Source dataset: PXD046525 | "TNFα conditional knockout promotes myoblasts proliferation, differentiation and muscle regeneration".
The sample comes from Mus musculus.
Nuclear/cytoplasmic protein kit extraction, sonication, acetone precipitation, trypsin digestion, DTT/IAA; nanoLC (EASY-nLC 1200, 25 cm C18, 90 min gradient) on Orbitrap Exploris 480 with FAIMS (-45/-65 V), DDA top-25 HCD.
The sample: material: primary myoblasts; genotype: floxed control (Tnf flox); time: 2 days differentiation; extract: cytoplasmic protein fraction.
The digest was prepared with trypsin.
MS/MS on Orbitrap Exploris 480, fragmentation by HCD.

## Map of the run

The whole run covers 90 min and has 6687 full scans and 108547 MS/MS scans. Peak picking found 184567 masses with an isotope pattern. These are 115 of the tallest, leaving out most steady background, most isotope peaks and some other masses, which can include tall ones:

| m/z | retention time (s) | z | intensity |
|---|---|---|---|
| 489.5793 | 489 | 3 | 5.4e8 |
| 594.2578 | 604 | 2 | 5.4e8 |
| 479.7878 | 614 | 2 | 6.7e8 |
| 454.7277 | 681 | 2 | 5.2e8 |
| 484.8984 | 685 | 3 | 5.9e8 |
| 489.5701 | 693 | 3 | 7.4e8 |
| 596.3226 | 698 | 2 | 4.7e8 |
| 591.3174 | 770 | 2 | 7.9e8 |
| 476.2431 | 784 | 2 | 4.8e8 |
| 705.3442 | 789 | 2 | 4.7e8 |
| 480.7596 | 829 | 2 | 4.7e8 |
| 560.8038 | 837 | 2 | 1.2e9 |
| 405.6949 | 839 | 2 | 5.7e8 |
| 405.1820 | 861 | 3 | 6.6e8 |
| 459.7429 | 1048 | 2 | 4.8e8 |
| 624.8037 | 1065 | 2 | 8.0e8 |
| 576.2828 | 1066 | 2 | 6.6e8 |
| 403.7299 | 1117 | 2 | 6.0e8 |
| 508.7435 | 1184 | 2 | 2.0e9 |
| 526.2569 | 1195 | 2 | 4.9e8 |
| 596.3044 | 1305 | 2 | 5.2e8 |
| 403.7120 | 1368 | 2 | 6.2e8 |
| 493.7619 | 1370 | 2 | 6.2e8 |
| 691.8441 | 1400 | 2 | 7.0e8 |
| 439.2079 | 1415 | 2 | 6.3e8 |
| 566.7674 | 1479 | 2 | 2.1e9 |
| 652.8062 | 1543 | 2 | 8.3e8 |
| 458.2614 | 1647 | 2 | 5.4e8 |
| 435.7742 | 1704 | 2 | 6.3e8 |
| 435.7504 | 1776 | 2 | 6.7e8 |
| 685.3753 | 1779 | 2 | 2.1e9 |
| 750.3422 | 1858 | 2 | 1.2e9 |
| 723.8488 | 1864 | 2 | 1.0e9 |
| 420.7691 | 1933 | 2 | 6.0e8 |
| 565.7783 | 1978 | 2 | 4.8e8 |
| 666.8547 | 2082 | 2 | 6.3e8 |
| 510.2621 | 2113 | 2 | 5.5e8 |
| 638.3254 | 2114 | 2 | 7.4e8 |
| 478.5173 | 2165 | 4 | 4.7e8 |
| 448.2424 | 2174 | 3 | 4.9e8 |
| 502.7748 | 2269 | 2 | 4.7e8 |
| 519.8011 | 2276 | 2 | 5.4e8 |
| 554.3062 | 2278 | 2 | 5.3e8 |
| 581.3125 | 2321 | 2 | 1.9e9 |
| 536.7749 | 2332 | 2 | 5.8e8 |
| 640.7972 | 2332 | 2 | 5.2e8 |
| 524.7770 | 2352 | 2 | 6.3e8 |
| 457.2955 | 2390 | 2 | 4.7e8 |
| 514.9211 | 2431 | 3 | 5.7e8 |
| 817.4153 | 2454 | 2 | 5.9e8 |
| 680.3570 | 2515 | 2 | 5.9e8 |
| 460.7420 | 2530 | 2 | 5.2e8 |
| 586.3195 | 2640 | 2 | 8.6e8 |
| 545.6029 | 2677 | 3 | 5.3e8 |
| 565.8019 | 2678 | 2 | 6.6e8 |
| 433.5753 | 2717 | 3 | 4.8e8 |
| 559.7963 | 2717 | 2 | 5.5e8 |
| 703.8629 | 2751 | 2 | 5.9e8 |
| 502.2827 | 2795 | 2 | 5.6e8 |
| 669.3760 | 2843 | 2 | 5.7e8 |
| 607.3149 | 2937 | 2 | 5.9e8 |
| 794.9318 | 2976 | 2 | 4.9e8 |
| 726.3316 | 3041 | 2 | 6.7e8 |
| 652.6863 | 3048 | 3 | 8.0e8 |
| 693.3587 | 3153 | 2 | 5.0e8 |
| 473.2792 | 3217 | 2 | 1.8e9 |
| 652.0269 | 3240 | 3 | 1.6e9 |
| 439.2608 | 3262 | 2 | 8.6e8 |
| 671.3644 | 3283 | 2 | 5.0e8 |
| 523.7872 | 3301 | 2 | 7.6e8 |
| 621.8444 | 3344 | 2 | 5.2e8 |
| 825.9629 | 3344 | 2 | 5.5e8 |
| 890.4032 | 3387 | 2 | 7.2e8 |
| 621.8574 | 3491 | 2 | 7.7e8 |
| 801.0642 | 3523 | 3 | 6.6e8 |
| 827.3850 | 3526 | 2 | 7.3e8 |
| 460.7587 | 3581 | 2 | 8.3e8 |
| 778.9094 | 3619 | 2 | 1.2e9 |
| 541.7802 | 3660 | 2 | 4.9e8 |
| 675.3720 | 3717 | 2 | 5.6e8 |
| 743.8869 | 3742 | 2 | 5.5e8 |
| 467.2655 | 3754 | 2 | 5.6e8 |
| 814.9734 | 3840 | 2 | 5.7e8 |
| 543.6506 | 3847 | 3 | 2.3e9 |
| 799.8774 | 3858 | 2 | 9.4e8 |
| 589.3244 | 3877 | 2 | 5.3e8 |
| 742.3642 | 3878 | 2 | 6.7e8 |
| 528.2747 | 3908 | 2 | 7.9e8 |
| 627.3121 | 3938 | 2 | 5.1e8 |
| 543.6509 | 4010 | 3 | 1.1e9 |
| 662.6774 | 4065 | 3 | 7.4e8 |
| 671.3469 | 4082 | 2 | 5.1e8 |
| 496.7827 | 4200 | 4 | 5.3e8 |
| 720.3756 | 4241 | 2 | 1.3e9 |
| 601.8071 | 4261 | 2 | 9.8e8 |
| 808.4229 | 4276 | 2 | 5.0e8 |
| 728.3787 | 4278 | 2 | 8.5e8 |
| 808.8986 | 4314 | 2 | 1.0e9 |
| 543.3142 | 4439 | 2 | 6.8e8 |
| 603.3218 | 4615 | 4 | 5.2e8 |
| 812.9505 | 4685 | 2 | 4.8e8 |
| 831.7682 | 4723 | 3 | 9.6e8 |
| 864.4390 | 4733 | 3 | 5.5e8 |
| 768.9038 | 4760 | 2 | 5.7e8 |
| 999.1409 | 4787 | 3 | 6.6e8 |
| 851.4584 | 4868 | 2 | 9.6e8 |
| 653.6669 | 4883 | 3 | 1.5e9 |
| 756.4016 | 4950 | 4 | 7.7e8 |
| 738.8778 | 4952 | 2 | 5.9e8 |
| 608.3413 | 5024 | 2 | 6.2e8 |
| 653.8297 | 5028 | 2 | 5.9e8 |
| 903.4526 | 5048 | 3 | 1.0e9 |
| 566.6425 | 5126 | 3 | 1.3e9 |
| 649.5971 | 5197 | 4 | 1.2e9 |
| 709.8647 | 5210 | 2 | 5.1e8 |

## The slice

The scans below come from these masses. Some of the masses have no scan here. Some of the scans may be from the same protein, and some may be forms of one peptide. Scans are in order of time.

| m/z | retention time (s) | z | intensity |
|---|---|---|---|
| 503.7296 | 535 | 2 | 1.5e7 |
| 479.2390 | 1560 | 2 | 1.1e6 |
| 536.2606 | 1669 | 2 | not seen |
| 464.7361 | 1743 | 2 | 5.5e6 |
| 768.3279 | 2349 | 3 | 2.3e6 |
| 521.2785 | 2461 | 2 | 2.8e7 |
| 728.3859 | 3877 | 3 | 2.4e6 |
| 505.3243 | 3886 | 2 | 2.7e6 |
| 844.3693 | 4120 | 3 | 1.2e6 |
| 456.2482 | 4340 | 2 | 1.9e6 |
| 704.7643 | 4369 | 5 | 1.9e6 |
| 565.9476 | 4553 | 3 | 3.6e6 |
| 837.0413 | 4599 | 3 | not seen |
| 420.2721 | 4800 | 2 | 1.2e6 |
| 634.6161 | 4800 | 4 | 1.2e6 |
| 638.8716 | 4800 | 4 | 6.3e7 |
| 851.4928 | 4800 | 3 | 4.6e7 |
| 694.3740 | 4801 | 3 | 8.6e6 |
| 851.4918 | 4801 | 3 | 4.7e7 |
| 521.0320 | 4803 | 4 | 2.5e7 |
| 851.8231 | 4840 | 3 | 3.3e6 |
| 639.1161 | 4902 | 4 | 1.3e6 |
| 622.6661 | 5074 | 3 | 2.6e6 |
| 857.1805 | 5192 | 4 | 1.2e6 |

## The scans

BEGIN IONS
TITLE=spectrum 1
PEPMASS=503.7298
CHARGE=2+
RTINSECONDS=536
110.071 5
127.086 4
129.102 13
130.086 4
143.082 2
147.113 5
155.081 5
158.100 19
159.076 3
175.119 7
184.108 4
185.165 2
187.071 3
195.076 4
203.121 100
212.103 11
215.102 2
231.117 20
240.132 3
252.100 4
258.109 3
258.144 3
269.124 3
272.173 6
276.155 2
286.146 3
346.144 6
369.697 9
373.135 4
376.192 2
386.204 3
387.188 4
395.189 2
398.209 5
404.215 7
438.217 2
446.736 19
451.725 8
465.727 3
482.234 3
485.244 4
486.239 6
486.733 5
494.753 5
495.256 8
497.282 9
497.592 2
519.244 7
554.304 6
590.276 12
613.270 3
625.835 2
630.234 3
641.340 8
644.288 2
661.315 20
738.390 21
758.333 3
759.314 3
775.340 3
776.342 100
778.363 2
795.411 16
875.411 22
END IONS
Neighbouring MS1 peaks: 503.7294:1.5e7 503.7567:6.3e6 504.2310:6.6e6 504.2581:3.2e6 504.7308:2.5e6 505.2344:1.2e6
Proposed sequence: MVDAADQEK, confident, 99%
Source protein: ADP-ribosylation factor-like protein 8A (Arl8a, Q8VEH3)
Assignments: 129.102 [y1-H2O], 130.086 [y1-NH3], 143.082 [int AA], 147.113 [y1], 159.076 [int DA-CO], 187.071 [int DA], 203.121 [a2], 215.102 [int VD], 231.117 [b2], 258.109 [int QE], 258.144 [y2-H2O], 276.155 [y2], 346.144 [b3], 373.135 [int DQE], 386.204 [y3-H2O], 387.188 [y3-NH3], 404.215 [y3], 519.244 [y4], 590.276 [y5], 644.288 [y6-NH3], 661.315 [y6], 758.333 [y7-H2O], 759.314 [y7-NH3], 776.342 [y7], 875.411 [y8]

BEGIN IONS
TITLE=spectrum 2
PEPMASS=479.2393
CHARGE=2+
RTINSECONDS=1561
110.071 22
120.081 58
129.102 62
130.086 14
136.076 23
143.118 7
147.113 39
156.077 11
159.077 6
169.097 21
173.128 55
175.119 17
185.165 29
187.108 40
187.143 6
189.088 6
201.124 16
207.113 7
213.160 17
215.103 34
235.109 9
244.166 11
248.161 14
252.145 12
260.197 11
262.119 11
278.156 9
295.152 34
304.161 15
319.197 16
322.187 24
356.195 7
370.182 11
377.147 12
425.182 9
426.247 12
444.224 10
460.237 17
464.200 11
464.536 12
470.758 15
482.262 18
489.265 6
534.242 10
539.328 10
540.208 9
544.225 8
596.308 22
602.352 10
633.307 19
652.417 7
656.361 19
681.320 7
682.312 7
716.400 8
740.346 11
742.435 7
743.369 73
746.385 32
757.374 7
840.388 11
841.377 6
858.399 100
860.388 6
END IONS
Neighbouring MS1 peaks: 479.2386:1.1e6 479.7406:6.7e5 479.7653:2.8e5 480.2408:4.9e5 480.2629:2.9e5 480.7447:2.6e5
Proposed sequence: VDFNYATK, confident, 99%
Source protein: Ataxin-2-like protein (Atxn2l, Q7TQH0)
Assignments: 120.081 [immonium F], 129.102 [y1-H2O], 130.086 [y1-NH3], 136.076 [immonium Y], 147.113 [y1], 187.108 [a2], 215.103 [b2], 248.161 [y2], 319.197 [y3], 377.147 [int DFN], 425.182 [int FNY], 482.262 [y4], 540.208 [int DFNY], 596.308 [y5], 743.369 [y6], 840.388 [y7-H2O], 841.377 [y7-NH3], 858.399 [y7]

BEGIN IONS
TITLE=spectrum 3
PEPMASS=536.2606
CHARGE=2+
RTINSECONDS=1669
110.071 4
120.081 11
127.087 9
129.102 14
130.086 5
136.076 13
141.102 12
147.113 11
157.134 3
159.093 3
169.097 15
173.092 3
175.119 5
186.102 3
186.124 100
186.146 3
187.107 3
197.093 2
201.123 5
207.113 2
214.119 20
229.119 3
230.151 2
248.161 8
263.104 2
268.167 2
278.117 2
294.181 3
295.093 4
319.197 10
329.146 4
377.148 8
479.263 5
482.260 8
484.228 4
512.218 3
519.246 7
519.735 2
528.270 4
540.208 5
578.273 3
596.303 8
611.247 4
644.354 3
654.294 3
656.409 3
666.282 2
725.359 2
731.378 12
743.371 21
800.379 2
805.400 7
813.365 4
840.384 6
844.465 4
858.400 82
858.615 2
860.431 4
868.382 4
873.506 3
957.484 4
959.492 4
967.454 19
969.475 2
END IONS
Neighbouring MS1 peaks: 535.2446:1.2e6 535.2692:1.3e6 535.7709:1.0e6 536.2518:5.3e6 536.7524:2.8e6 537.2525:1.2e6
Compared with scan 2, this peptide measures about 114.04 Da heavier. Shared peaks include scan 2's y1, y2, y3, y4, y5, y6 and y7. Shifted by that mass: that scan's b2 to 329.146 (b3 here).
Proposed sequence: NVDFNYATK, confident, 99%
Source protein: Ataxin-2-like protein (Atxn2l, Q7TQH0)
Assignments: 120.081 [immonium F], 129.102 [y1-H2O], 130.086 [y1-NH3], 136.076 [immonium Y], 147.113 [y1], 173.092 [int AT], 186.124 [a2], 197.093 [b2-NH3], 214.119 [b2], 230.151 [y2-H2O], 248.161 [y2], 263.104 [int DF], 319.197 [y3], 329.146 [b3], 377.148 [int DFN], 482.260 [y4], 540.208 [int DFNY], 596.303 [y5], 725.359 [y6-H2O], 743.371 [y6], 840.384 [y7-H2O], 858.400 [y7]

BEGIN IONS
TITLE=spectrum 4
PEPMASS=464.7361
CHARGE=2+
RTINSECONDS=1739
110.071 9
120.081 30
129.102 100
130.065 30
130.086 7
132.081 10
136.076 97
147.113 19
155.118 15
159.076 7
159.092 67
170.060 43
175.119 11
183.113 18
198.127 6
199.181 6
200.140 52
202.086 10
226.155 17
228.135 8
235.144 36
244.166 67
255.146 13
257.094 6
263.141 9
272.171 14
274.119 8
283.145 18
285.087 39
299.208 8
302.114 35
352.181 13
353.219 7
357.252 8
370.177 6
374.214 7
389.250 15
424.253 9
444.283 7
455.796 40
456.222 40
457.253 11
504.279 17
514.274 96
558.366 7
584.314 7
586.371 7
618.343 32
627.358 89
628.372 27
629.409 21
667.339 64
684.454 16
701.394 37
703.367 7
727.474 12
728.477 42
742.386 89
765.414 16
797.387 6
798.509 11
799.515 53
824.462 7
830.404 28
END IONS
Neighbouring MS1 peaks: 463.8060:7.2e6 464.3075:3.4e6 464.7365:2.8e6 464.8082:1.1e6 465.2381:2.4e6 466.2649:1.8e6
Proposed sequence: WDIGGQPR, confident, 99%
Source protein: ADP-ribosylation factor-like protein 8A (Arl8a, Q8VEH3) (or a close relative)
Assignments: 159.092 [immonium W], 175.119 [y1], 228.135 [int IGG], 255.146 [y2-NH3], 272.171 [y2], 274.119 [a2], 302.114 [b2], 456.222 [parent-NH3^2+], 457.253 [y4], 514.274 [y5], 627.358 [y6], 742.386 [y7]

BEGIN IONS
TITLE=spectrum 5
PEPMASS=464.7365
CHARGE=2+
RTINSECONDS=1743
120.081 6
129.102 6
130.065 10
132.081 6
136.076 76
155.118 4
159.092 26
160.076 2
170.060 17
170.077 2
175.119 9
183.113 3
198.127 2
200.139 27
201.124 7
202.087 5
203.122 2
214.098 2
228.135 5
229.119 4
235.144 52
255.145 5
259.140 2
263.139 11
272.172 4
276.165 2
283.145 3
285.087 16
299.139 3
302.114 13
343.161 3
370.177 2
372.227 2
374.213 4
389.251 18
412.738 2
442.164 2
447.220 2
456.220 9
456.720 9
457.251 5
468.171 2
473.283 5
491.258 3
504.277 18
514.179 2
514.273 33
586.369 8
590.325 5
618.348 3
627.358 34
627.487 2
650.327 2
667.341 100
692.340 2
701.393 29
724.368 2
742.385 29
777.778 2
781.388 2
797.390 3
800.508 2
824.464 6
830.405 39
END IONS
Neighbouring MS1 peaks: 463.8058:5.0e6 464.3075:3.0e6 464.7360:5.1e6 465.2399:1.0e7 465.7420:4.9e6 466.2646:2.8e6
The same precursor as scan 4 and at about the same time. Recurring here: scan 4's b2, y1, y2, y4, y5, y6 and y7.
Proposed sequence: WDIGGQPR, confident, 99%
Source protein: ADP-ribosylation factor-like protein 8A (Arl8a, Q8VEH3) (or a close relative)
Assignments: 159.092 [immonium W], 175.119 [y1], 228.135 [int IGG], 255.145 [y2-NH3], 272.172 [y2], 302.114 [b2], 343.161 [int DIGG], 456.220 [parent-NH3^2+], 456.720 [parent-NH3^2+ isotope], 457.251 [y4], 514.273 [y5], 627.358 [y6], 724.368 [y7-H2O], 742.385 [y7]

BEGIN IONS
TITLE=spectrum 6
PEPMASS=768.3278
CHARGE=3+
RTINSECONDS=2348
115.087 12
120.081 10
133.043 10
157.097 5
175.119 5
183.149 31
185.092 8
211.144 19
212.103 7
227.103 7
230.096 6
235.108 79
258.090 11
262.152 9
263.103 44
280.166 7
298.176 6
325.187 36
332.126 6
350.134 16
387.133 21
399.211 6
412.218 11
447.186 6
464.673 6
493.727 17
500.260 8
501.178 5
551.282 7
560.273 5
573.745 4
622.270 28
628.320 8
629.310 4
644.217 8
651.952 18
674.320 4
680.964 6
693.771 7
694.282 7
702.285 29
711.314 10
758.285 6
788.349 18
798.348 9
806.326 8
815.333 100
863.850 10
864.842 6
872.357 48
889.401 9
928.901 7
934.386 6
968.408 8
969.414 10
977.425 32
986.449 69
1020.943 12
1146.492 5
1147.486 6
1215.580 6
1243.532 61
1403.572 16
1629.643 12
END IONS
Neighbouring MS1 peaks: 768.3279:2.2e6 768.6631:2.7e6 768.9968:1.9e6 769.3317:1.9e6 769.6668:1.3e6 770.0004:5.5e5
Proposed sequence: DFSPINPEC[Carbamidomethyl]PC[Carbamidomethyl]PTC[Carbamidomethyl]QTHSR, confident, 99%
Source protein: Queuine tRNA-ribosyltransferase catalytic subunit 1 (Qtrt1, Q9JMA2)
Assignments: 120.081 [immonium F], 133.043 [immonium C(cam)], 157.097 [int SP-CO], 175.119 [y1], 183.149 [int PI-CO], 185.092 [int SP], 211.144 [int PI], 212.103 [int NP], 227.103 [int PE], 230.096 [int C[Carbamidomethyl]P-CO], 235.108 [a2], 258.090 [int C[Carbamidomethyl]P], 262.152 [y2], 263.103 [b2], 280.166 [int SPI-H2O], 298.176 [int SPI], 325.187 [int PIN], 332.126 [b3-H2O], 350.134 [b3], 387.133 [int PEC[Carbamidomethyl]], 399.211 [y3], 412.218 [int SPIN], 447.186 [b4], 493.727 [y8^2+], 500.260 [y4], 501.178 [int NPEC[Carbamidomethyl]], 551.282 [int PINPE], 560.273 [b5], 573.745 [y9^2+], 622.270 [y10^2+], 628.320 [y5], 644.217 [int PEC[Carbamidomethyl]PC[Carbamidomethyl]], 651.952 [y16^3+], 674.320 [b6], 680.964 [y17^3+], 693.771 [y11-NH3^2+], 702.285 [y11^2+], 711.314 [int PINPEC[Carbamidomethyl]], 758.285 [y12-NH3^2+], 788.349 [y6], 806.326 [y13-H2O^2+], 815.333 [y13^2+], 863.850 [y14-NH3^2+], 872.357 [y14^2+], 889.401 [y7], 928.901 [y15^2+], 968.408 [y16-H2O^2+], 969.414 [y8-NH3], 977.425 [y16^2+], 986.449 [y8], 1020.943 [y17^2+], 1146.492 [y9], 1147.486 [y9 isotope], 1243.532 [y10], 1403.572 [y11], 1629.643 [y13]

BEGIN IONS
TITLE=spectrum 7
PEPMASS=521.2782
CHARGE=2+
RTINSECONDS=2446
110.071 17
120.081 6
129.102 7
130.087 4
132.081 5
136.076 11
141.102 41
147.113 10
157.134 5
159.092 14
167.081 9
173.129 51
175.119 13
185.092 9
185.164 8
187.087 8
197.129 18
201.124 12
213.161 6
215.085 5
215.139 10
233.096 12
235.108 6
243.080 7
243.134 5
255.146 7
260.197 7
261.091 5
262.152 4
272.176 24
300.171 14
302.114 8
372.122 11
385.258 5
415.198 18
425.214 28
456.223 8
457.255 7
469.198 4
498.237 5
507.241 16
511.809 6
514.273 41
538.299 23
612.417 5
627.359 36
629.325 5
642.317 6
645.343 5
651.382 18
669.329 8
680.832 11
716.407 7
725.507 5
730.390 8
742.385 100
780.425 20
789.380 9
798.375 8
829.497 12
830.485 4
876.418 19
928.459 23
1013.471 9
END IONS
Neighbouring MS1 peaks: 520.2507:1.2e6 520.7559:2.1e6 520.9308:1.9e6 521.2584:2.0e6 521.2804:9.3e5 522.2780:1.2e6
Proposed sequence: LWDIGGQPR, possible, 50%; alternatively IWDIGGQPR, possible, 50%
The sequence fits with Ile and with Leu.
Source protein: ADP-ribosylation factor-like protein 8A (Arl8a, Q8VEH3) (or a close relative)
Assignments (first sequence): 159.092 [immonium W], 175.119 [y1], 255.146 [y2-NH3], 300.171 [b2], 415.198 [b3], 456.223 [y8-NH3^2+], 457.255 [y4], 514.273 [y5], 627.359 [y6], 742.385 [y7], 928.459 [y8]
Likely also present: EMELIYSR, 2+, precursor 520.76. Ions: 261.091 [b2], 262.152 [y2], 425.214 [y3], 538.299 [y4], 651.382 [y5], 780.425 [y6]

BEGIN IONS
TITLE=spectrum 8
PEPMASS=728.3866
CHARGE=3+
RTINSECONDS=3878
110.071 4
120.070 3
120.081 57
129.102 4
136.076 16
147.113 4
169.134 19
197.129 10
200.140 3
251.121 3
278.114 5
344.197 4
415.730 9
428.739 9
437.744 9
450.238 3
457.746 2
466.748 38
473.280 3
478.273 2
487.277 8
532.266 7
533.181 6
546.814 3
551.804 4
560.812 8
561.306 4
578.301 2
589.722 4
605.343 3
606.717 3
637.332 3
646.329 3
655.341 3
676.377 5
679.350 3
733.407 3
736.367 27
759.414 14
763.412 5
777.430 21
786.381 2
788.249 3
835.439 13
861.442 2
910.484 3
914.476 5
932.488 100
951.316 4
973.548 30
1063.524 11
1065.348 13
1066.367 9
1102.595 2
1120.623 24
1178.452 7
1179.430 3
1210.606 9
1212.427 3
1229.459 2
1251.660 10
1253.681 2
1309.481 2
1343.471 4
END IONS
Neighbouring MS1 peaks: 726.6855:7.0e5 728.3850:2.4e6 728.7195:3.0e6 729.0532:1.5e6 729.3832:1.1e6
Proposed sequence: LPHGTVATPVFMPVGTQATMK, confident, 99%
Source protein: Queuine tRNA-ribosyltransferase catalytic subunit 1 (Qtrt1, Q9JMA2)
Assignments: 110.071 [immonium H], 120.081 [immonium F], 129.102 [y1-H2O], 147.113 [y1], 169.134 [int PV-CO], 197.129 [int PV], 344.197 [int PVF], 428.739 [b9-H2O^2+], 437.744 [b9^2+], 450.238 [y4], 457.746 [y9-H2O^2+], 466.748 [y9^2+], 478.273 [b10-H2O^2+], 487.277 [b10^2+], 532.266 [y10^2+], 551.804 [b11-H2O^2+], 560.812 [b11^2+], 578.301 [y5], 605.343 [b6], 646.329 [y12-H2O^2+], 655.341 [y12^2+], 676.377 [b7], 679.350 [y6], 736.367 [y7], 759.414 [b8-H2O], 777.430 [b8], 835.439 [y8], 914.476 [y9-H2O], 932.488 [y9], 973.548 [b10], 1063.524 [y10], 1102.595 [b11-H2O], 1120.623 [b11], 1210.606 [y11], 1251.660 [b12]

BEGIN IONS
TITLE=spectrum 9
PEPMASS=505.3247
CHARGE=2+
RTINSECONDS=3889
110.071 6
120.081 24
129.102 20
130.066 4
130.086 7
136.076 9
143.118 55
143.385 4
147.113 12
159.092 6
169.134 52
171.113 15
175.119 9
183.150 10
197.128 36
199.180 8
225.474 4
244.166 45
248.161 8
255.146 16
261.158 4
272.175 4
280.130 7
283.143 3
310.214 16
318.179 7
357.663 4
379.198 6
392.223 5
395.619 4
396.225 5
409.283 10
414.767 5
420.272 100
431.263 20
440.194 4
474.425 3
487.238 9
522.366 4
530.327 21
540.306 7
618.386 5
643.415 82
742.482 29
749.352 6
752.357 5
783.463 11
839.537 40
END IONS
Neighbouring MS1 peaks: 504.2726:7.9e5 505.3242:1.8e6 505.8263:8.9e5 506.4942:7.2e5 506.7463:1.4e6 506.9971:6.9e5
Proposed sequence: GIPVLVLGNK, confident, 99%
Source protein: ADP-ribosylation factor-like protein 8A (Arl8a, Q8VEH3) (or a close relative)
Assignments: 129.102 [y1-H2O], 130.086 [y1-NH3], 143.118 [a2], 147.113 [y1], 169.134 [int PV-CO], 171.113 [b2], 197.128 [int PV], 261.158 [y2], 310.214 [int IPV], 318.179 [y3], 409.283 [int PVLV], 420.272 [y8^2+], 431.263 [y4], 522.366 [int PVLVL], 530.327 [y5], 643.415 [y6], 742.482 [y7], 839.537 [y8]

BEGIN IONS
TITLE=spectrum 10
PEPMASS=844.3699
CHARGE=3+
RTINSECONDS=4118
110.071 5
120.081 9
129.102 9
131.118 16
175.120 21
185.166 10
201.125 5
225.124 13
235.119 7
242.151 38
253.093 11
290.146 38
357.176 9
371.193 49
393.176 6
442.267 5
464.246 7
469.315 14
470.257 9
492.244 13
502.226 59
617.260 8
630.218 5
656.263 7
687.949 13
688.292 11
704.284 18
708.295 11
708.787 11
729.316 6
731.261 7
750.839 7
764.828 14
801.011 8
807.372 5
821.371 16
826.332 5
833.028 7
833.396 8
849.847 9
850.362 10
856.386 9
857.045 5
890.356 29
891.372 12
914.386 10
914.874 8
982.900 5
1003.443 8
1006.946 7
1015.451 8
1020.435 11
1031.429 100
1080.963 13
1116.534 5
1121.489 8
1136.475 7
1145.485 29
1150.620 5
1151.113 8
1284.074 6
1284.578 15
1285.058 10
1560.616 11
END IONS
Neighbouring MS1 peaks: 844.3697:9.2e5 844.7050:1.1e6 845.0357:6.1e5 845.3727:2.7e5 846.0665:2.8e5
Proposed sequence: LQEVPHEGPMC[Carbamidomethyl]DLLWSDPDDR and a sodium ion in place of a proton (+21.982 Da), position not fixed by the fragments, probable, 90%
Source protein: Serine/threonine-protein phosphatase 2A catalytic subunit beta isoform (Ppp2cb, P62715) (or a close relative)
Assignments: 110.071 [immonium H], 175.120 [y1], 225.124 [b2-NH3], 235.119 [int PH], 242.151 [b2], 290.146 [y2], 357.176 [int QEV], 371.193 [b3], 442.267 [a4], 470.257 [b4], 502.226 [y4], 617.260 [y5], 704.284 [y6], 708.295 [b12^2+], 764.828 [b13^2+], 821.371 [b14^2+], 849.847 [y14^2+], 890.356 [y7], 914.386 [y15^2+], 982.900 [y16^2+], 1003.443 [y8], 1006.946 [b17-NH3^2+], 1015.451 [b17^2+], 1031.429 [y17^2+], 1080.963 [y18^2+], 1116.534 [y9], 1121.489 [b19^2+], 1136.475 [y19-H2O^2+], 1145.485 [y19^2+]

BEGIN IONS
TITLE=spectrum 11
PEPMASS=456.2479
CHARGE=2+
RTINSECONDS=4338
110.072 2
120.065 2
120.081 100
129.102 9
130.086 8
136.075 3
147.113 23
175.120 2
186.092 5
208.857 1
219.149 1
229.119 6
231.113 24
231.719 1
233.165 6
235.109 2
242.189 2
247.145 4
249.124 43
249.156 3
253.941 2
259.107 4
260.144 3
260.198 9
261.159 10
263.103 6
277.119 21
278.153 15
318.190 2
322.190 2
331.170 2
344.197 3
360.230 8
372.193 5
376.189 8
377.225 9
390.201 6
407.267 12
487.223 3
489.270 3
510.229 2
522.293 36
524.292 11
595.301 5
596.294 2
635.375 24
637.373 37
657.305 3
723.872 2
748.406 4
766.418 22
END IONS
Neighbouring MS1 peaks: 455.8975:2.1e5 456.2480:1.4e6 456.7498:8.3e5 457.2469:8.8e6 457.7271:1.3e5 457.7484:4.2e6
Proposed sequence: EFIDFLK, confident, 99%
Source protein: Rab5 GDP/GTP exchange factor (Rabgef1, Q9JM13)
Assignments: 120.081 [immonium F], 129.102 [y1-H2O], 130.086 [y1-NH3], 147.113 [y1], 229.119 [int ID], 233.165 [int FI-CO], 235.109 [int DF-CO], 249.124 [a2], 259.107 [b2-H2O], 260.198 [y2], 261.159 [int FI], 263.103 [int DF], 277.119 [b2], 318.190 [y5^2+], 372.193 [b3-H2O], 376.189 [int FID], 390.201 [b3], 407.267 [y3], 487.223 [b4-H2O], 489.270 [int IDFL], 522.293 [y4], 635.375 [y5]
Likely also present: FELFVMK, 2+, precursor 457.25. Ions: 278.153 [y2], 377.225 [y3], 524.292 [y4], 637.373 [y5], 766.418 [y6]

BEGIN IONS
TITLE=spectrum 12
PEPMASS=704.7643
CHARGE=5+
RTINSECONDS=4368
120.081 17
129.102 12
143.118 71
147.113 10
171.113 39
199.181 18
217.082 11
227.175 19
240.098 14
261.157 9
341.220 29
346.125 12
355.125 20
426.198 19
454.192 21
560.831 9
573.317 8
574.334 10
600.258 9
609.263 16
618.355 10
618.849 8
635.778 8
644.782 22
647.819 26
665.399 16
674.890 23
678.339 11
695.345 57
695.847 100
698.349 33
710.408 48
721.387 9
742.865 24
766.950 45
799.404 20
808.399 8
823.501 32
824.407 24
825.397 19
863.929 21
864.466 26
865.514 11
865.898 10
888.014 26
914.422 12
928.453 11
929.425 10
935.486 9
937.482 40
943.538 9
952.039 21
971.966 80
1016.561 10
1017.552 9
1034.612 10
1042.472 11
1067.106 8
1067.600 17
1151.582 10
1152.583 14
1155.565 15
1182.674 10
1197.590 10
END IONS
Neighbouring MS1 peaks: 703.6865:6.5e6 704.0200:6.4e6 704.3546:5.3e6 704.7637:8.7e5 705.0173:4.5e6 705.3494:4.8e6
Proposed sequence: QGPPHTPDDGSGAAVTEQELLALDTIRPEHVLR, probable, 90%
Source protein: Protein unc-119 homolog B (Unc119b, Q8C4B4)
Assignments: 560.831 [y9^2+], 600.258 [b13-H2O^2+], 609.263 [b13^2+], 618.355 [y10^2+], 635.778 [b14-H2O^2+], 644.782 [b14^2+], 674.890 [y11^2+], 710.408 [y12^2+], 766.950 [y13^2+], 823.501 [y14^2+], 888.014 [y15^2+], 943.538 [y16-NH3^2+], 952.039 [y16^2+], 1016.561 [y17^2+], 1042.472 [b21-NH3^2+]

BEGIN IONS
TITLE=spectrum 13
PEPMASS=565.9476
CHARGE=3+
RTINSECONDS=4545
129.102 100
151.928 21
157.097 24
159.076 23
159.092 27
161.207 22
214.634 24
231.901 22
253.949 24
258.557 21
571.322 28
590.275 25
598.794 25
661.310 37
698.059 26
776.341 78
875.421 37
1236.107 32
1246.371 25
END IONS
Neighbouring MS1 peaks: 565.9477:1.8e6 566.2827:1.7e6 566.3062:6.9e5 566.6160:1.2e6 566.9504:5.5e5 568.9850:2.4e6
Against scan 1, the neutral mass is about 689.38 Da heavier. Shared peaks include scan 1's y5, y6, y7 and y8.
Proposed sequence: GVSAIVYMVDAADQEK, probable, 90%
Source protein: ADP-ribosylation factor-like protein 8A (Arl8a, Q8VEH3)
Assignments: 129.102 [a2], 157.097 [b2], 159.076 [int SA], 590.275 [y5], 661.310 [y6], 776.341 [y7], 875.421 [y8]

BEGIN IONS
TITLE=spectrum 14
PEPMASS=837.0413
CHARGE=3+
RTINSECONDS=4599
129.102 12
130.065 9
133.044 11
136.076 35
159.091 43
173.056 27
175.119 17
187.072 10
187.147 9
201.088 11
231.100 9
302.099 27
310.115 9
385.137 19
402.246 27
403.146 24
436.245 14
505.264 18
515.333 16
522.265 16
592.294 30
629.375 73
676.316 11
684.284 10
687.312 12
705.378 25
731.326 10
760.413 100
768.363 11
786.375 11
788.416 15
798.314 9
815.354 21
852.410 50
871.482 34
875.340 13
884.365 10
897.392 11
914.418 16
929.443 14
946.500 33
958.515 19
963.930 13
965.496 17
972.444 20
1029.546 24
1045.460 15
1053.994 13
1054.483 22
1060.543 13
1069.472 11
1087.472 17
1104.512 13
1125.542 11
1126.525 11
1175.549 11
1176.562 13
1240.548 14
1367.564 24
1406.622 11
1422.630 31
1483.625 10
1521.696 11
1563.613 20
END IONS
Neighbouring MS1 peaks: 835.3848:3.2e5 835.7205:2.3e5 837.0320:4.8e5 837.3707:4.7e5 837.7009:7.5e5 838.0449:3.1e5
Proposed sequence: not identified

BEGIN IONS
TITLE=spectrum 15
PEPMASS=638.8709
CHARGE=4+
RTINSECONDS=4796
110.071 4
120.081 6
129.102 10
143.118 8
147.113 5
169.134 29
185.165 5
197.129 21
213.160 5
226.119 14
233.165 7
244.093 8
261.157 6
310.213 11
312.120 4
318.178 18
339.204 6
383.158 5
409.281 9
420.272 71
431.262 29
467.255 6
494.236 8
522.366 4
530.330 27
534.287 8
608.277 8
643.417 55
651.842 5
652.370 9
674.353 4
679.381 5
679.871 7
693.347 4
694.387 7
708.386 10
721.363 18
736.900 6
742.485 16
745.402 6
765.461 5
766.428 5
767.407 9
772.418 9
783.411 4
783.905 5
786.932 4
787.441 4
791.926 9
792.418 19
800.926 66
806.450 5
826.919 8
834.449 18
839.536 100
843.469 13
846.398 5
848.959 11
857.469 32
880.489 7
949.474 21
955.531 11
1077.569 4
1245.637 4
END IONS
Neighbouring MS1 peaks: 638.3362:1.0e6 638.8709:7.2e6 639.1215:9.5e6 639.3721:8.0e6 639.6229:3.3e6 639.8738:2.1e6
Compared with scan 9, this peptide measures about 1542.82 Da heavier. Shared peaks include that scan's y2, y3, y4, y5, y6, y7, y8 and y8^2+.
Proposed sequence: NELHNLLDKPQLQGIPVLVLGNK, confident, 99%
Source protein: ADP-ribosylation factor-like protein 8A (Arl8a, Q8VEH3) (or a close relative)
Assignments: 110.071 [immonium H], 129.102 [y1-H2O], 147.113 [y1], 169.134 [int PV-CO], 185.165 [int VL-CO], 197.129 [int PV], 213.160 [int VL], 226.119 [int PQ], 244.093 [b2], 261.157 [y2], 310.213 [int IPV], 318.178 [y3], 339.204 [int PQL], 409.281 [int PVLV], 420.272 [y8^2+], 431.262 [y4], 494.236 [b4], 522.366 [int PVLVL], 530.330 [y5], 534.287 [b14^3+], 608.277 [b5], 643.417 [y6], 651.842 [b11^2+], 708.386 [b12^2+], 721.363 [b6], 742.485 [y7], 772.418 [b13^2+], 791.926 [b14-H2O^2+], 792.418 [b14-NH3^2+], 800.926 [b14^2+], 806.450 [a7], 834.449 [b7], 839.536 [y8], 848.959 [b15-NH3^2+], 857.469 [b15^2+], 949.474 [b8], 955.531 [b17^2+], 1077.569 [b9]

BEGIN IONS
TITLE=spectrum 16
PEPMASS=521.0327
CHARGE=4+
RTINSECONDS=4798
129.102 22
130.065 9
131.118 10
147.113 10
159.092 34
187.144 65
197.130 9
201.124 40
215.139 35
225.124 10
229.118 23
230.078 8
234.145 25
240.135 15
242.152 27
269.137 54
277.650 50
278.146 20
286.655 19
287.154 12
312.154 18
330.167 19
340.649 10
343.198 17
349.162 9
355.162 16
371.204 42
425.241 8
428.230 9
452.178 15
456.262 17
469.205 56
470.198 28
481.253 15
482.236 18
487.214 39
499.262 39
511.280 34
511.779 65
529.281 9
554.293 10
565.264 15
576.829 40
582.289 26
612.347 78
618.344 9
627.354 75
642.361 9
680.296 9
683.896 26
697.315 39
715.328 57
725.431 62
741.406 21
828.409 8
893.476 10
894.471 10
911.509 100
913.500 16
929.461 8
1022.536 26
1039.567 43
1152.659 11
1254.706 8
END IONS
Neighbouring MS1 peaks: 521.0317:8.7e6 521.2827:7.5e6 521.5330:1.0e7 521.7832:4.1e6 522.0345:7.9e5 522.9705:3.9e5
Proposed sequence: EKDNIDITLQWLIQHSK, confident, 99%
Source protein: ADP-ribosylation factor-like protein 8A (Arl8a, Q8VEH3) (or a close relative)
Assignments: 129.102 [y1-H2O], 147.113 [y1], 159.092 [immonium W], 187.144 [int IT-CO], 197.130 [int IT-H2O], 201.124 [int ID-CO], 215.139 [int IT], 229.118 [int ID], 230.078 [int DN], 234.145 [y2], 240.135 [b2-H2O], 242.152 [int LQ], 312.154 [int DIT-H2O], 330.167 [int DIT], 343.198 [int TLQ], 349.162 [b6-H2O^2+], 355.162 [b3-H2O], 371.204 [y3], 428.230 [int LQW], 456.262 [y7^2+], 469.205 [b4-H2O], 481.253 [y4-H2O], 482.236 [y4-NH3], 487.214 [b4], 499.262 [y4], 511.280 [y8-H2O^2+], 511.779 [y8-NH3^2+], 529.281 [int TLQW], 576.829 [y9^2+], 582.289 [b5-H2O], 612.347 [y5], 618.344 [y10-H2O^2+], 627.354 [y10^2+], 683.896 [y11^2+], 697.315 [b6-H2O], 715.328 [b6], 725.431 [y6], 741.406 [y12^2+], 828.409 [b7], 911.509 [y7], 929.461 [b8], 1022.536 [y8-NH3], 1039.567 [y8], 1152.659 [y9]

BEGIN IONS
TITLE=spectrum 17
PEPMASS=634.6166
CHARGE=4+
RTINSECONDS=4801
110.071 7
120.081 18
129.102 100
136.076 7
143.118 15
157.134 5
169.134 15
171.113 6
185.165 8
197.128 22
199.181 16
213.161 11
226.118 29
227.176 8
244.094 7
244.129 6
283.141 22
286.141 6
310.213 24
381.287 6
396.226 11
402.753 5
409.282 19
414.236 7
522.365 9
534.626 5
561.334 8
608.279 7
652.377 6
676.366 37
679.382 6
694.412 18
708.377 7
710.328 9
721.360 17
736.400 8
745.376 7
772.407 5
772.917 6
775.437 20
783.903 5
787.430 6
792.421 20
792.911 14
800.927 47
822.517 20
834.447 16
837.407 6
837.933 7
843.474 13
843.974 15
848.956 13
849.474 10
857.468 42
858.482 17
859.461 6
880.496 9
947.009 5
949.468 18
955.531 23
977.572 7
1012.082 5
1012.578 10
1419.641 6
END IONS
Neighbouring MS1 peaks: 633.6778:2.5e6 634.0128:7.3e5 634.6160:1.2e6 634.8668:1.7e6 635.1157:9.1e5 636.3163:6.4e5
Relative to scan 15, the neutral mass is about 17.02 Da lighter. Shared peaks include scan 15's b6, b7, b8, b12^2+, b13^2+, b14^2+, b15^2+ and b17^2+. Shifted by that mass: scan 15's y4 to 414.236, y8 to 822.517.
Proposed sequence: NELHNLLDKPQLQGIPVLVLGN[Ammonia-loss]K, possible, 60%
Source protein: ADP-ribosylation factor-like protein 8A (Arl8a, Q8VEH3) (or a close relative), if the peptide is right
Assignments: 110.071 [immonium H], 129.102 [y1-H2O], 226.118 [y2-H2O], 244.094 [b2], 244.129 [y2], 283.141 [y3-H2O], 310.213 [int IPV], 396.226 [y4-H2O], 409.282 [int PVLV], 414.236 [y4], 522.365 [int PVLVL], 608.279 [b5], 708.377 [b12^2+], 721.360 [b6], 772.407 [b13^2+], 792.421 [b14-NH3^2+], 800.927 [b14^2+], 822.517 [y8], 834.447 [b7], 848.956 [b15-NH3^2+], 857.468 [b15^2+], 947.009 [b17-NH3^2+], 949.468 [b8], 955.531 [b17^2+], 1012.082 [b18^2+], 1012.578 [b18^2+ isotope]

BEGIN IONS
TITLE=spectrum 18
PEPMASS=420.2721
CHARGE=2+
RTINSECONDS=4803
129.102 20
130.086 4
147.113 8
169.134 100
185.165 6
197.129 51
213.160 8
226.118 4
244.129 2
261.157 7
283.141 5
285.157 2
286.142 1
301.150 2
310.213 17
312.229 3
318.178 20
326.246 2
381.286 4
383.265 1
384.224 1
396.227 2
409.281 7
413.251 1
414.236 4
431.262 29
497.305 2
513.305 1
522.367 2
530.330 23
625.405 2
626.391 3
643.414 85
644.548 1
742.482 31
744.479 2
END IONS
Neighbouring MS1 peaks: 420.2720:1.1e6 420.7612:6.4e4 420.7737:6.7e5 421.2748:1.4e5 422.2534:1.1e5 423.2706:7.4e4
Against scan 9, the neutral mass is about 170.11 Da lighter. Shared peaks include scan 9's y1, y2, y3, y4, y5, y6 and y7.
Proposed sequence: PVLVLGNK, confident, 99%
Source protein: ADP-ribosylation factor-like protein 8A (Arl8a, Q8VEH3) (or a close relative)
Assignments: 129.102 [y1-H2O], 130.086 [y1-NH3], 147.113 [y1], 169.134 [a2], 185.165 [int VL-CO], 197.129 [b2], 213.160 [int VL], 244.129 [y2-NH3], 261.157 [y2], 285.157 [int LGN], 301.150 [y3-NH3], 310.213 [b3], 312.229 [int VLV], 318.178 [y3], 326.246 [int LVL], 381.286 [a4], 383.265 [int LVLG], 384.224 [int VLGN], 409.281 [b4], 413.251 [y4-H2O], 414.236 [y4-NH3], 431.262 [y4], 513.305 [y5-NH3], 522.367 [b5], 530.330 [y5], 626.391 [y6-NH3], 643.414 [y6], 742.482 [y7]

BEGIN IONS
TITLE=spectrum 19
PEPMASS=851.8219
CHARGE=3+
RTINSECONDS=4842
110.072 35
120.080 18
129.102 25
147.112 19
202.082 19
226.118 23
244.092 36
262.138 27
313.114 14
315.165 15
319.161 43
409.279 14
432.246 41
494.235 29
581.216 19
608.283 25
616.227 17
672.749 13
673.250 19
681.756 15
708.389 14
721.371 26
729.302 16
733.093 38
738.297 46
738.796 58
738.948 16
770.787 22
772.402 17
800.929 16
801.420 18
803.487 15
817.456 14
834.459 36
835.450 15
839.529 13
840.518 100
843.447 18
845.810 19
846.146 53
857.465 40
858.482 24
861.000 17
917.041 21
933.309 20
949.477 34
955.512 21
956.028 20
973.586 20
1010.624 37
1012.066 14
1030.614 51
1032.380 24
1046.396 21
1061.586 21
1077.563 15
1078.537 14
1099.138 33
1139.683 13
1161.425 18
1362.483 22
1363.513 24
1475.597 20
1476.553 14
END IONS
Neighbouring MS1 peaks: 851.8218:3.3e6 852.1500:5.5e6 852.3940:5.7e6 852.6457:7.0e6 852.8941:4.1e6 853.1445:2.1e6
Against scan 15, the neutral mass is about 0.99 Da heavier. Recurring here: scan 15's b8, b9, b12^2+, b13^2+, b14^2+, b15^2+, b17^2+ and y1. Shifted by that mass: scan 15's y3 to 319.161, y4 to 432.246, y8 to 840.518.
Proposed sequence: NELHNLLDKPQLQGIPVLVLGN[Deamidated]K, confident, 99%
Source protein: ADP-ribosylation factor-like protein 8A (Arl8a, Q8VEH3) (or a close relative)
Assignments: 110.072 [immonium H], 129.102 [y1-H2O], 147.112 [y1], 226.118 [int PQ], 244.092 [b2], 262.138 [y2], 319.161 [y3], 409.279 [int PVLV], 432.246 [y4], 494.235 [b4], 608.283 [b5], 708.389 [b12^2+], 721.371 [b6], 733.093 [y20^3+], 738.948 [y14^2+], 770.787 [y21^3+], 772.402 [b13^2+], 800.929 [b14^2+], 834.459 [b7], 840.518 [y8], 845.810 [parent-H2O^3+], 846.146 [parent-NH3^3+], 857.465 [b15^2+], 917.041 [y17^2+], 949.477 [b8], 955.512 [b17^2+], 973.586 [y18^2+], 1010.624 [y10], 1012.066 [b18^2+], 1030.614 [y19^2+], 1061.586 [b19^2+], 1077.563 [b9], 1099.138 [y20^2+]

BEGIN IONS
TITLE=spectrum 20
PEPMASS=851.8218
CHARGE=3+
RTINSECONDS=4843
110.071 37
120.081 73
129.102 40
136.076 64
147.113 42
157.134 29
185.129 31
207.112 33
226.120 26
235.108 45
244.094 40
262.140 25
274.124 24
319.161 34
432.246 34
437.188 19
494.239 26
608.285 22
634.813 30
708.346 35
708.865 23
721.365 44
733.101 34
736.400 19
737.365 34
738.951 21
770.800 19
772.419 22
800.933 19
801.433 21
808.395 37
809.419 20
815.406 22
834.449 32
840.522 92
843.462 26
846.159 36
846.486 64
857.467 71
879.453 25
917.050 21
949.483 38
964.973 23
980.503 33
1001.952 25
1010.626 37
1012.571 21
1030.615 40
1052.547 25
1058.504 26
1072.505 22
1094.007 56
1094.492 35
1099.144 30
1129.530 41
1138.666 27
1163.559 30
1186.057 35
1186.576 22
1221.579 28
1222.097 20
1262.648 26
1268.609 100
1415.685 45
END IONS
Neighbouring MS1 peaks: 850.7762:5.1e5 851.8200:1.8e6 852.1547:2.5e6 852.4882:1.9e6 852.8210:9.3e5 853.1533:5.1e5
The same precursor as scan 19 and at about the same time. Shared peaks include scan 19's y4, y8, y10, y14^2+, y17^2+, y19^2+, y20^2+ and y20^3+.
Proposed sequence: NELHNLLDKPQLQGIPVLVLGN[Deamidated]K, confident, 99%
Source protein: ADP-ribosylation factor-like protein 8A (Arl8a, Q8VEH3) (or a close relative)
Assignments: 110.071 [immonium H], 129.102 [y1-H2O], 147.113 [y1], 244.094 [b2], 262.140 [y2], 319.161 [y3], 432.246 [y4], 494.239 [b4], 608.285 [b5], 721.365 [b6], 733.101 [y20^3+], 738.951 [y14^2+], 772.419 [b13^2+], 800.933 [b14^2+], 801.433 [b14^2+ isotope], 834.449 [b7], 840.522 [y8], 857.467 [b15^2+], 917.050 [y17^2+], 949.483 [b8], 1010.626 [y10], 1030.615 [y19^2+], 1099.144 [y20^2+]

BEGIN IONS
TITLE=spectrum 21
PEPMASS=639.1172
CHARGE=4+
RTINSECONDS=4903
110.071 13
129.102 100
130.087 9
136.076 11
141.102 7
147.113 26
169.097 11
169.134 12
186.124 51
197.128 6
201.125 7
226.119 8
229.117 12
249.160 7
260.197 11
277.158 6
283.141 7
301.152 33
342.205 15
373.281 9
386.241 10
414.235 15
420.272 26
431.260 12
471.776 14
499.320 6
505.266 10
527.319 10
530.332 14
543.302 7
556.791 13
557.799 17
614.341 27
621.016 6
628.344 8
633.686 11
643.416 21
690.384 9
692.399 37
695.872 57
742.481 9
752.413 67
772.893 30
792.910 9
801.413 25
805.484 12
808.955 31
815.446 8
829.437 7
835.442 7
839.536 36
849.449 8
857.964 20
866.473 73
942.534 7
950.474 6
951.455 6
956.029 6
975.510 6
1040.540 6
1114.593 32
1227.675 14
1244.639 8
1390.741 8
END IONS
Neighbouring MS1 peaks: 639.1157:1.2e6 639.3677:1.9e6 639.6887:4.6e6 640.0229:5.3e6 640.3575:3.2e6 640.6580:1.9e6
Compared with scan 15, this peptide measures about 0.99 Da heavier. Recurring here: that scan's y1, y4, y5, y6, y7, y8 and y8^2+. Shifted by that mass, divided by the ion's charge: scan 15's b7 to 835.442, b8 to 950.474, b13^2+ to 772.893, b14^2+ to 801.413, b15^2+ to 857.964.
Proposed sequence: N[Deamidated]ELHNLLDKPQLQGIPVLVLGNK, possible, 60%; alternatively NELHN[Deamidated]LLDKPQLQGIPVLVLGNK, unlikely, 30%
The site of the modification is ambiguous.
Source protein: ADP-ribosylation factor-like protein 8A (Arl8a, Q8VEH3) (or a close relative)
Assignments (first sequence): 110.071 [immonium H], 129.102 [y1-H2O], 130.087 [y1-NH3], 147.113 [y1], 301.152 [y3-NH3], 342.205 [int LLD], 414.235 [y4-NH3], 420.272 [y8^2+], 431.260 [y4], 530.332 [y5], 643.416 [y6], 742.481 [y7], 772.893 [b13^2+], 792.910 [b14-NH3^2+], 801.413 [b14^2+], 835.442 [b7], 839.536 [y8], 849.449 [b15-NH3^2+], 857.964 [b15^2+], 950.474 [b8], 956.029 [b17^2+]

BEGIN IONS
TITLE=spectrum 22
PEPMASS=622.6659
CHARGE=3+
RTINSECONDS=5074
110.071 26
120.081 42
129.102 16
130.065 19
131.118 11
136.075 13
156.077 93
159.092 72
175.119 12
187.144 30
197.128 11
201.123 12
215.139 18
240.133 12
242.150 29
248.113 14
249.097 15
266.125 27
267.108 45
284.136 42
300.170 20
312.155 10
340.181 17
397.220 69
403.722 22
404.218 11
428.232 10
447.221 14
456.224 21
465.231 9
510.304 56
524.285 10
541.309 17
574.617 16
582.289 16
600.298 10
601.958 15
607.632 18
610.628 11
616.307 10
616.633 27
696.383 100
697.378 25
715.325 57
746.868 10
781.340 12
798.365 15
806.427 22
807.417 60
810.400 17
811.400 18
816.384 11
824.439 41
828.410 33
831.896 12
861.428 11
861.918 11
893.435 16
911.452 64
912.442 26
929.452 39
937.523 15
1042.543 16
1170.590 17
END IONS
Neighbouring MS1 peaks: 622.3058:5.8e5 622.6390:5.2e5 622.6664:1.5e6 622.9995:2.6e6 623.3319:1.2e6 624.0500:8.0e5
Against scan 16, the neutral mass is about 215.13 Da lighter. Shared peaks include scan 16's b6, b7 and b8. Moved by the same mass: that scan's y3 to 156.077 (y1 here), y4 to 284.136 (y2 here), y5 to 397.220 (y3 here), y6 to 510.304 (y4 here), y7 to 696.383 (y5 here).
Proposed sequence: EKDNIDITLQWLIQH, confident, 99%
Source protein: ADP-ribosylation factor-like protein 8A (Arl8a, Q8VEH3) (or a close relative)
Assignments: 110.071 [immonium H], 156.077 [y1], 159.092 [immonium W], 187.144 [int IT-CO], 197.128 [int IT-H2O], 215.139 [int IT], 240.133 [b2-H2O], 242.150 [int LQ], 266.125 [y2-H2O], 267.108 [y2-NH3], 284.136 [y2], 300.170 [int WL], 340.181 [y5-NH3^2+], 397.220 [y3], 428.232 [int LQW], 456.224 [b8-H2O^2+], 465.231 [b8^2+], 510.304 [y4], 582.289 [b5-H2O], 600.298 [b5], 696.383 [y5], 715.325 [b6], 807.417 [y6-NH3], 810.400 [b7-H2O], 824.439 [y6], 828.410 [b7], 911.452 [b8-H2O], 912.442 [b8-NH3], 929.452 [b8], 937.523 [y7], 1042.543 [b9], 1170.590 [b10]

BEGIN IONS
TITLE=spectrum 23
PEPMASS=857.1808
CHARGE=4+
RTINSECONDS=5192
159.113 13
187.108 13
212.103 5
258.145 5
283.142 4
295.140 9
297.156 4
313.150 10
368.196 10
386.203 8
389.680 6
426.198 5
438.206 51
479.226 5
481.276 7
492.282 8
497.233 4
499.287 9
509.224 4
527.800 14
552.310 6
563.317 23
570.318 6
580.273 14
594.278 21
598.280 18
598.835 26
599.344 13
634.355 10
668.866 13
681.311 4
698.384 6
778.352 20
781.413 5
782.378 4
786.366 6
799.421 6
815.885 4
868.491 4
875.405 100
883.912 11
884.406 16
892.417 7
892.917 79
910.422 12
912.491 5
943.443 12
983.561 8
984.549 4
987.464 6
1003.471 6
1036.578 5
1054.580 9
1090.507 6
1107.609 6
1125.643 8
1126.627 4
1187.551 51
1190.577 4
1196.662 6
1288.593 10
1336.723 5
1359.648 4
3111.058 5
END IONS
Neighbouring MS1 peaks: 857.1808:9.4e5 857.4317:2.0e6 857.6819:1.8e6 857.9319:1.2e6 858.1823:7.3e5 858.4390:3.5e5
Proposed sequence: SVAGALAQTLAAAAASVSTPGPSSATPSQPPATC[Carbamidomethyl]SSR, confident, 99%
Source protein: TSC22 domain family protein 2 (Tsc22d2, E9Q7M2)
Assignments: 159.113 [a2], 187.108 [b2], 258.145 [b3], 295.140 [int PSQ-H2O], 297.156 [b4-H2O], 313.150 [int PSQ], 368.196 [b5-H2O], 386.203 [b5], 389.680 [y7^2+], 426.198 [int PGPSS], 438.206 [y8^2+], 481.276 [b6-H2O], 497.233 [int PGPSSA], 499.287 [b6], 552.310 [b7-H2O], 570.318 [b7], 594.278 [y11^2+], 681.311 [y6], 698.384 [b8], 778.352 [y7], 781.413 [b9-H2O], 799.421 [b9], 815.885 [y16^2+], 875.405 [y8], 883.912 [y18-H2O^2+], 884.406 [y18-NH3^2+], 892.917 [y18^2+], 943.443 [y19^2+], 983.561 [b11], 1003.471 [y9], 1036.578 [b12-H2O], 1054.580 [b12], 1090.507 [y10], 1107.609 [b13-H2O], 1125.643 [b13], 1187.551 [y11], 1196.662 [b14], 1288.593 [y12], 1336.723 [b16-H2O], 1359.648 [y13]

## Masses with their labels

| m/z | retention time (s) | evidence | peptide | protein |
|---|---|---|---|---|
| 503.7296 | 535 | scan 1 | MVDAADQEK | Arl8a |
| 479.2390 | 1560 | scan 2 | VDFNYATK | Atxn2l |
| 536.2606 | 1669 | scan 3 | NVDFNYATK | Atxn2l |
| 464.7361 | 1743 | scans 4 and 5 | WDIGGQPR | Arl8a (or a close relative) |
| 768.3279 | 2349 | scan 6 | DFSPINPEC[Carbamidomethyl]PC[Carbamidomethyl]PTC[Carbamidomethyl]QTHSR | Qtrt1 |
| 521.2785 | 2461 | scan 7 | LWDIGGQPR (I or L uncertain) | Arl8a (or a close relative) |
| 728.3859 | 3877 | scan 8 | LPHGTVATPVFMPVGTQATMK | Qtrt1 |
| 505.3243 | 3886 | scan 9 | GIPVLVLGNK | Arl8a (or a close relative) |
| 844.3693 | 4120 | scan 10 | LQEVPHEGPMC[Carbamidomethyl]DLLWSDPDDR plus a sodium ion in place of a proton (+21.982 Da), site not determined | Ppp2cb (or a close relative) |
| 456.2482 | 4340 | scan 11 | EFIDFLK | Rabgef1 |
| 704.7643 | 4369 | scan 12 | QGPPHTPDDGSGAAVTEQELLALDTIRPEHVLR | Unc119b |
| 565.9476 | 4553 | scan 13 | GVSAIVYMVDAADQEK | Arl8a |
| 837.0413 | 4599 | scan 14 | unknown | - |
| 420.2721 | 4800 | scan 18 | PVLVLGNK | Arl8a (or a close relative) |
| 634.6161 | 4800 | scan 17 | NELHNLLDKPQLQGIPVLVLGN[Ammonia-loss]K (uncertain) | Arl8a (or a close relative), if the peptide is right |
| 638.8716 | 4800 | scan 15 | NELHNLLDKPQLQGIPVLVLGNK | Arl8a (or a close relative) |
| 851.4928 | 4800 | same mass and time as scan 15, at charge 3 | NELHNLLDKPQLQGIPVLVLGNK | Arl8a (or a close relative) |
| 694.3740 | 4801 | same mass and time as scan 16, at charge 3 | EKDNIDITLQWLIQHSK | Arl8a (or a close relative) |
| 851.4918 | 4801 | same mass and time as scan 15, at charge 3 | NELHNLLDKPQLQGIPVLVLGNK | Arl8a (or a close relative) |
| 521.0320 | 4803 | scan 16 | EKDNIDITLQWLIQHSK | Arl8a (or a close relative) |
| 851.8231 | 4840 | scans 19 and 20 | NELHNLLDKPQLQGIPVLVLGN[Deamidated]K | Arl8a (or a close relative) |
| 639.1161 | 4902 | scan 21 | N[Deamidated]ELHNLLDKPQLQGIPVLVLGNK (site uncertain) | Arl8a (or a close relative) |
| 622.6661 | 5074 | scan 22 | EKDNIDITLQWLIQH | Arl8a (or a close relative) |
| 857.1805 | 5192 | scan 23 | SVAGALAQTLAAAAASVSTPGPSSATPSQPPATC[Carbamidomethyl]SSR | Tsc22d2 |

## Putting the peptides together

- Scans 1, 4, 5, 7, 9, 13, 15, 16, 18, 19, 20, 21 and 22: 9 peptides of ADP-ribosylation factor-like protein 8A (Arl8a, Q8VEH3). These scans cover residues 69-77, 88-103, 109-131 and 166-182 of its 186 residues. 7 of the peptides could also come from a close relative. Scan 17 may belong here too.
- Scans 2 and 3: 2 peptides of Ataxin-2-like protein (Atxn2l, Q7TQH0). These scans cover residues 195-203 of its 1049 residues.
- Scans 6 and 8: 2 peptides of Queuine tRNA-ribosyltransferase catalytic subunit 1 (Qtrt1, Q9JMA2). These scans cover residues 35-55 and 309-327 of its 403 residues.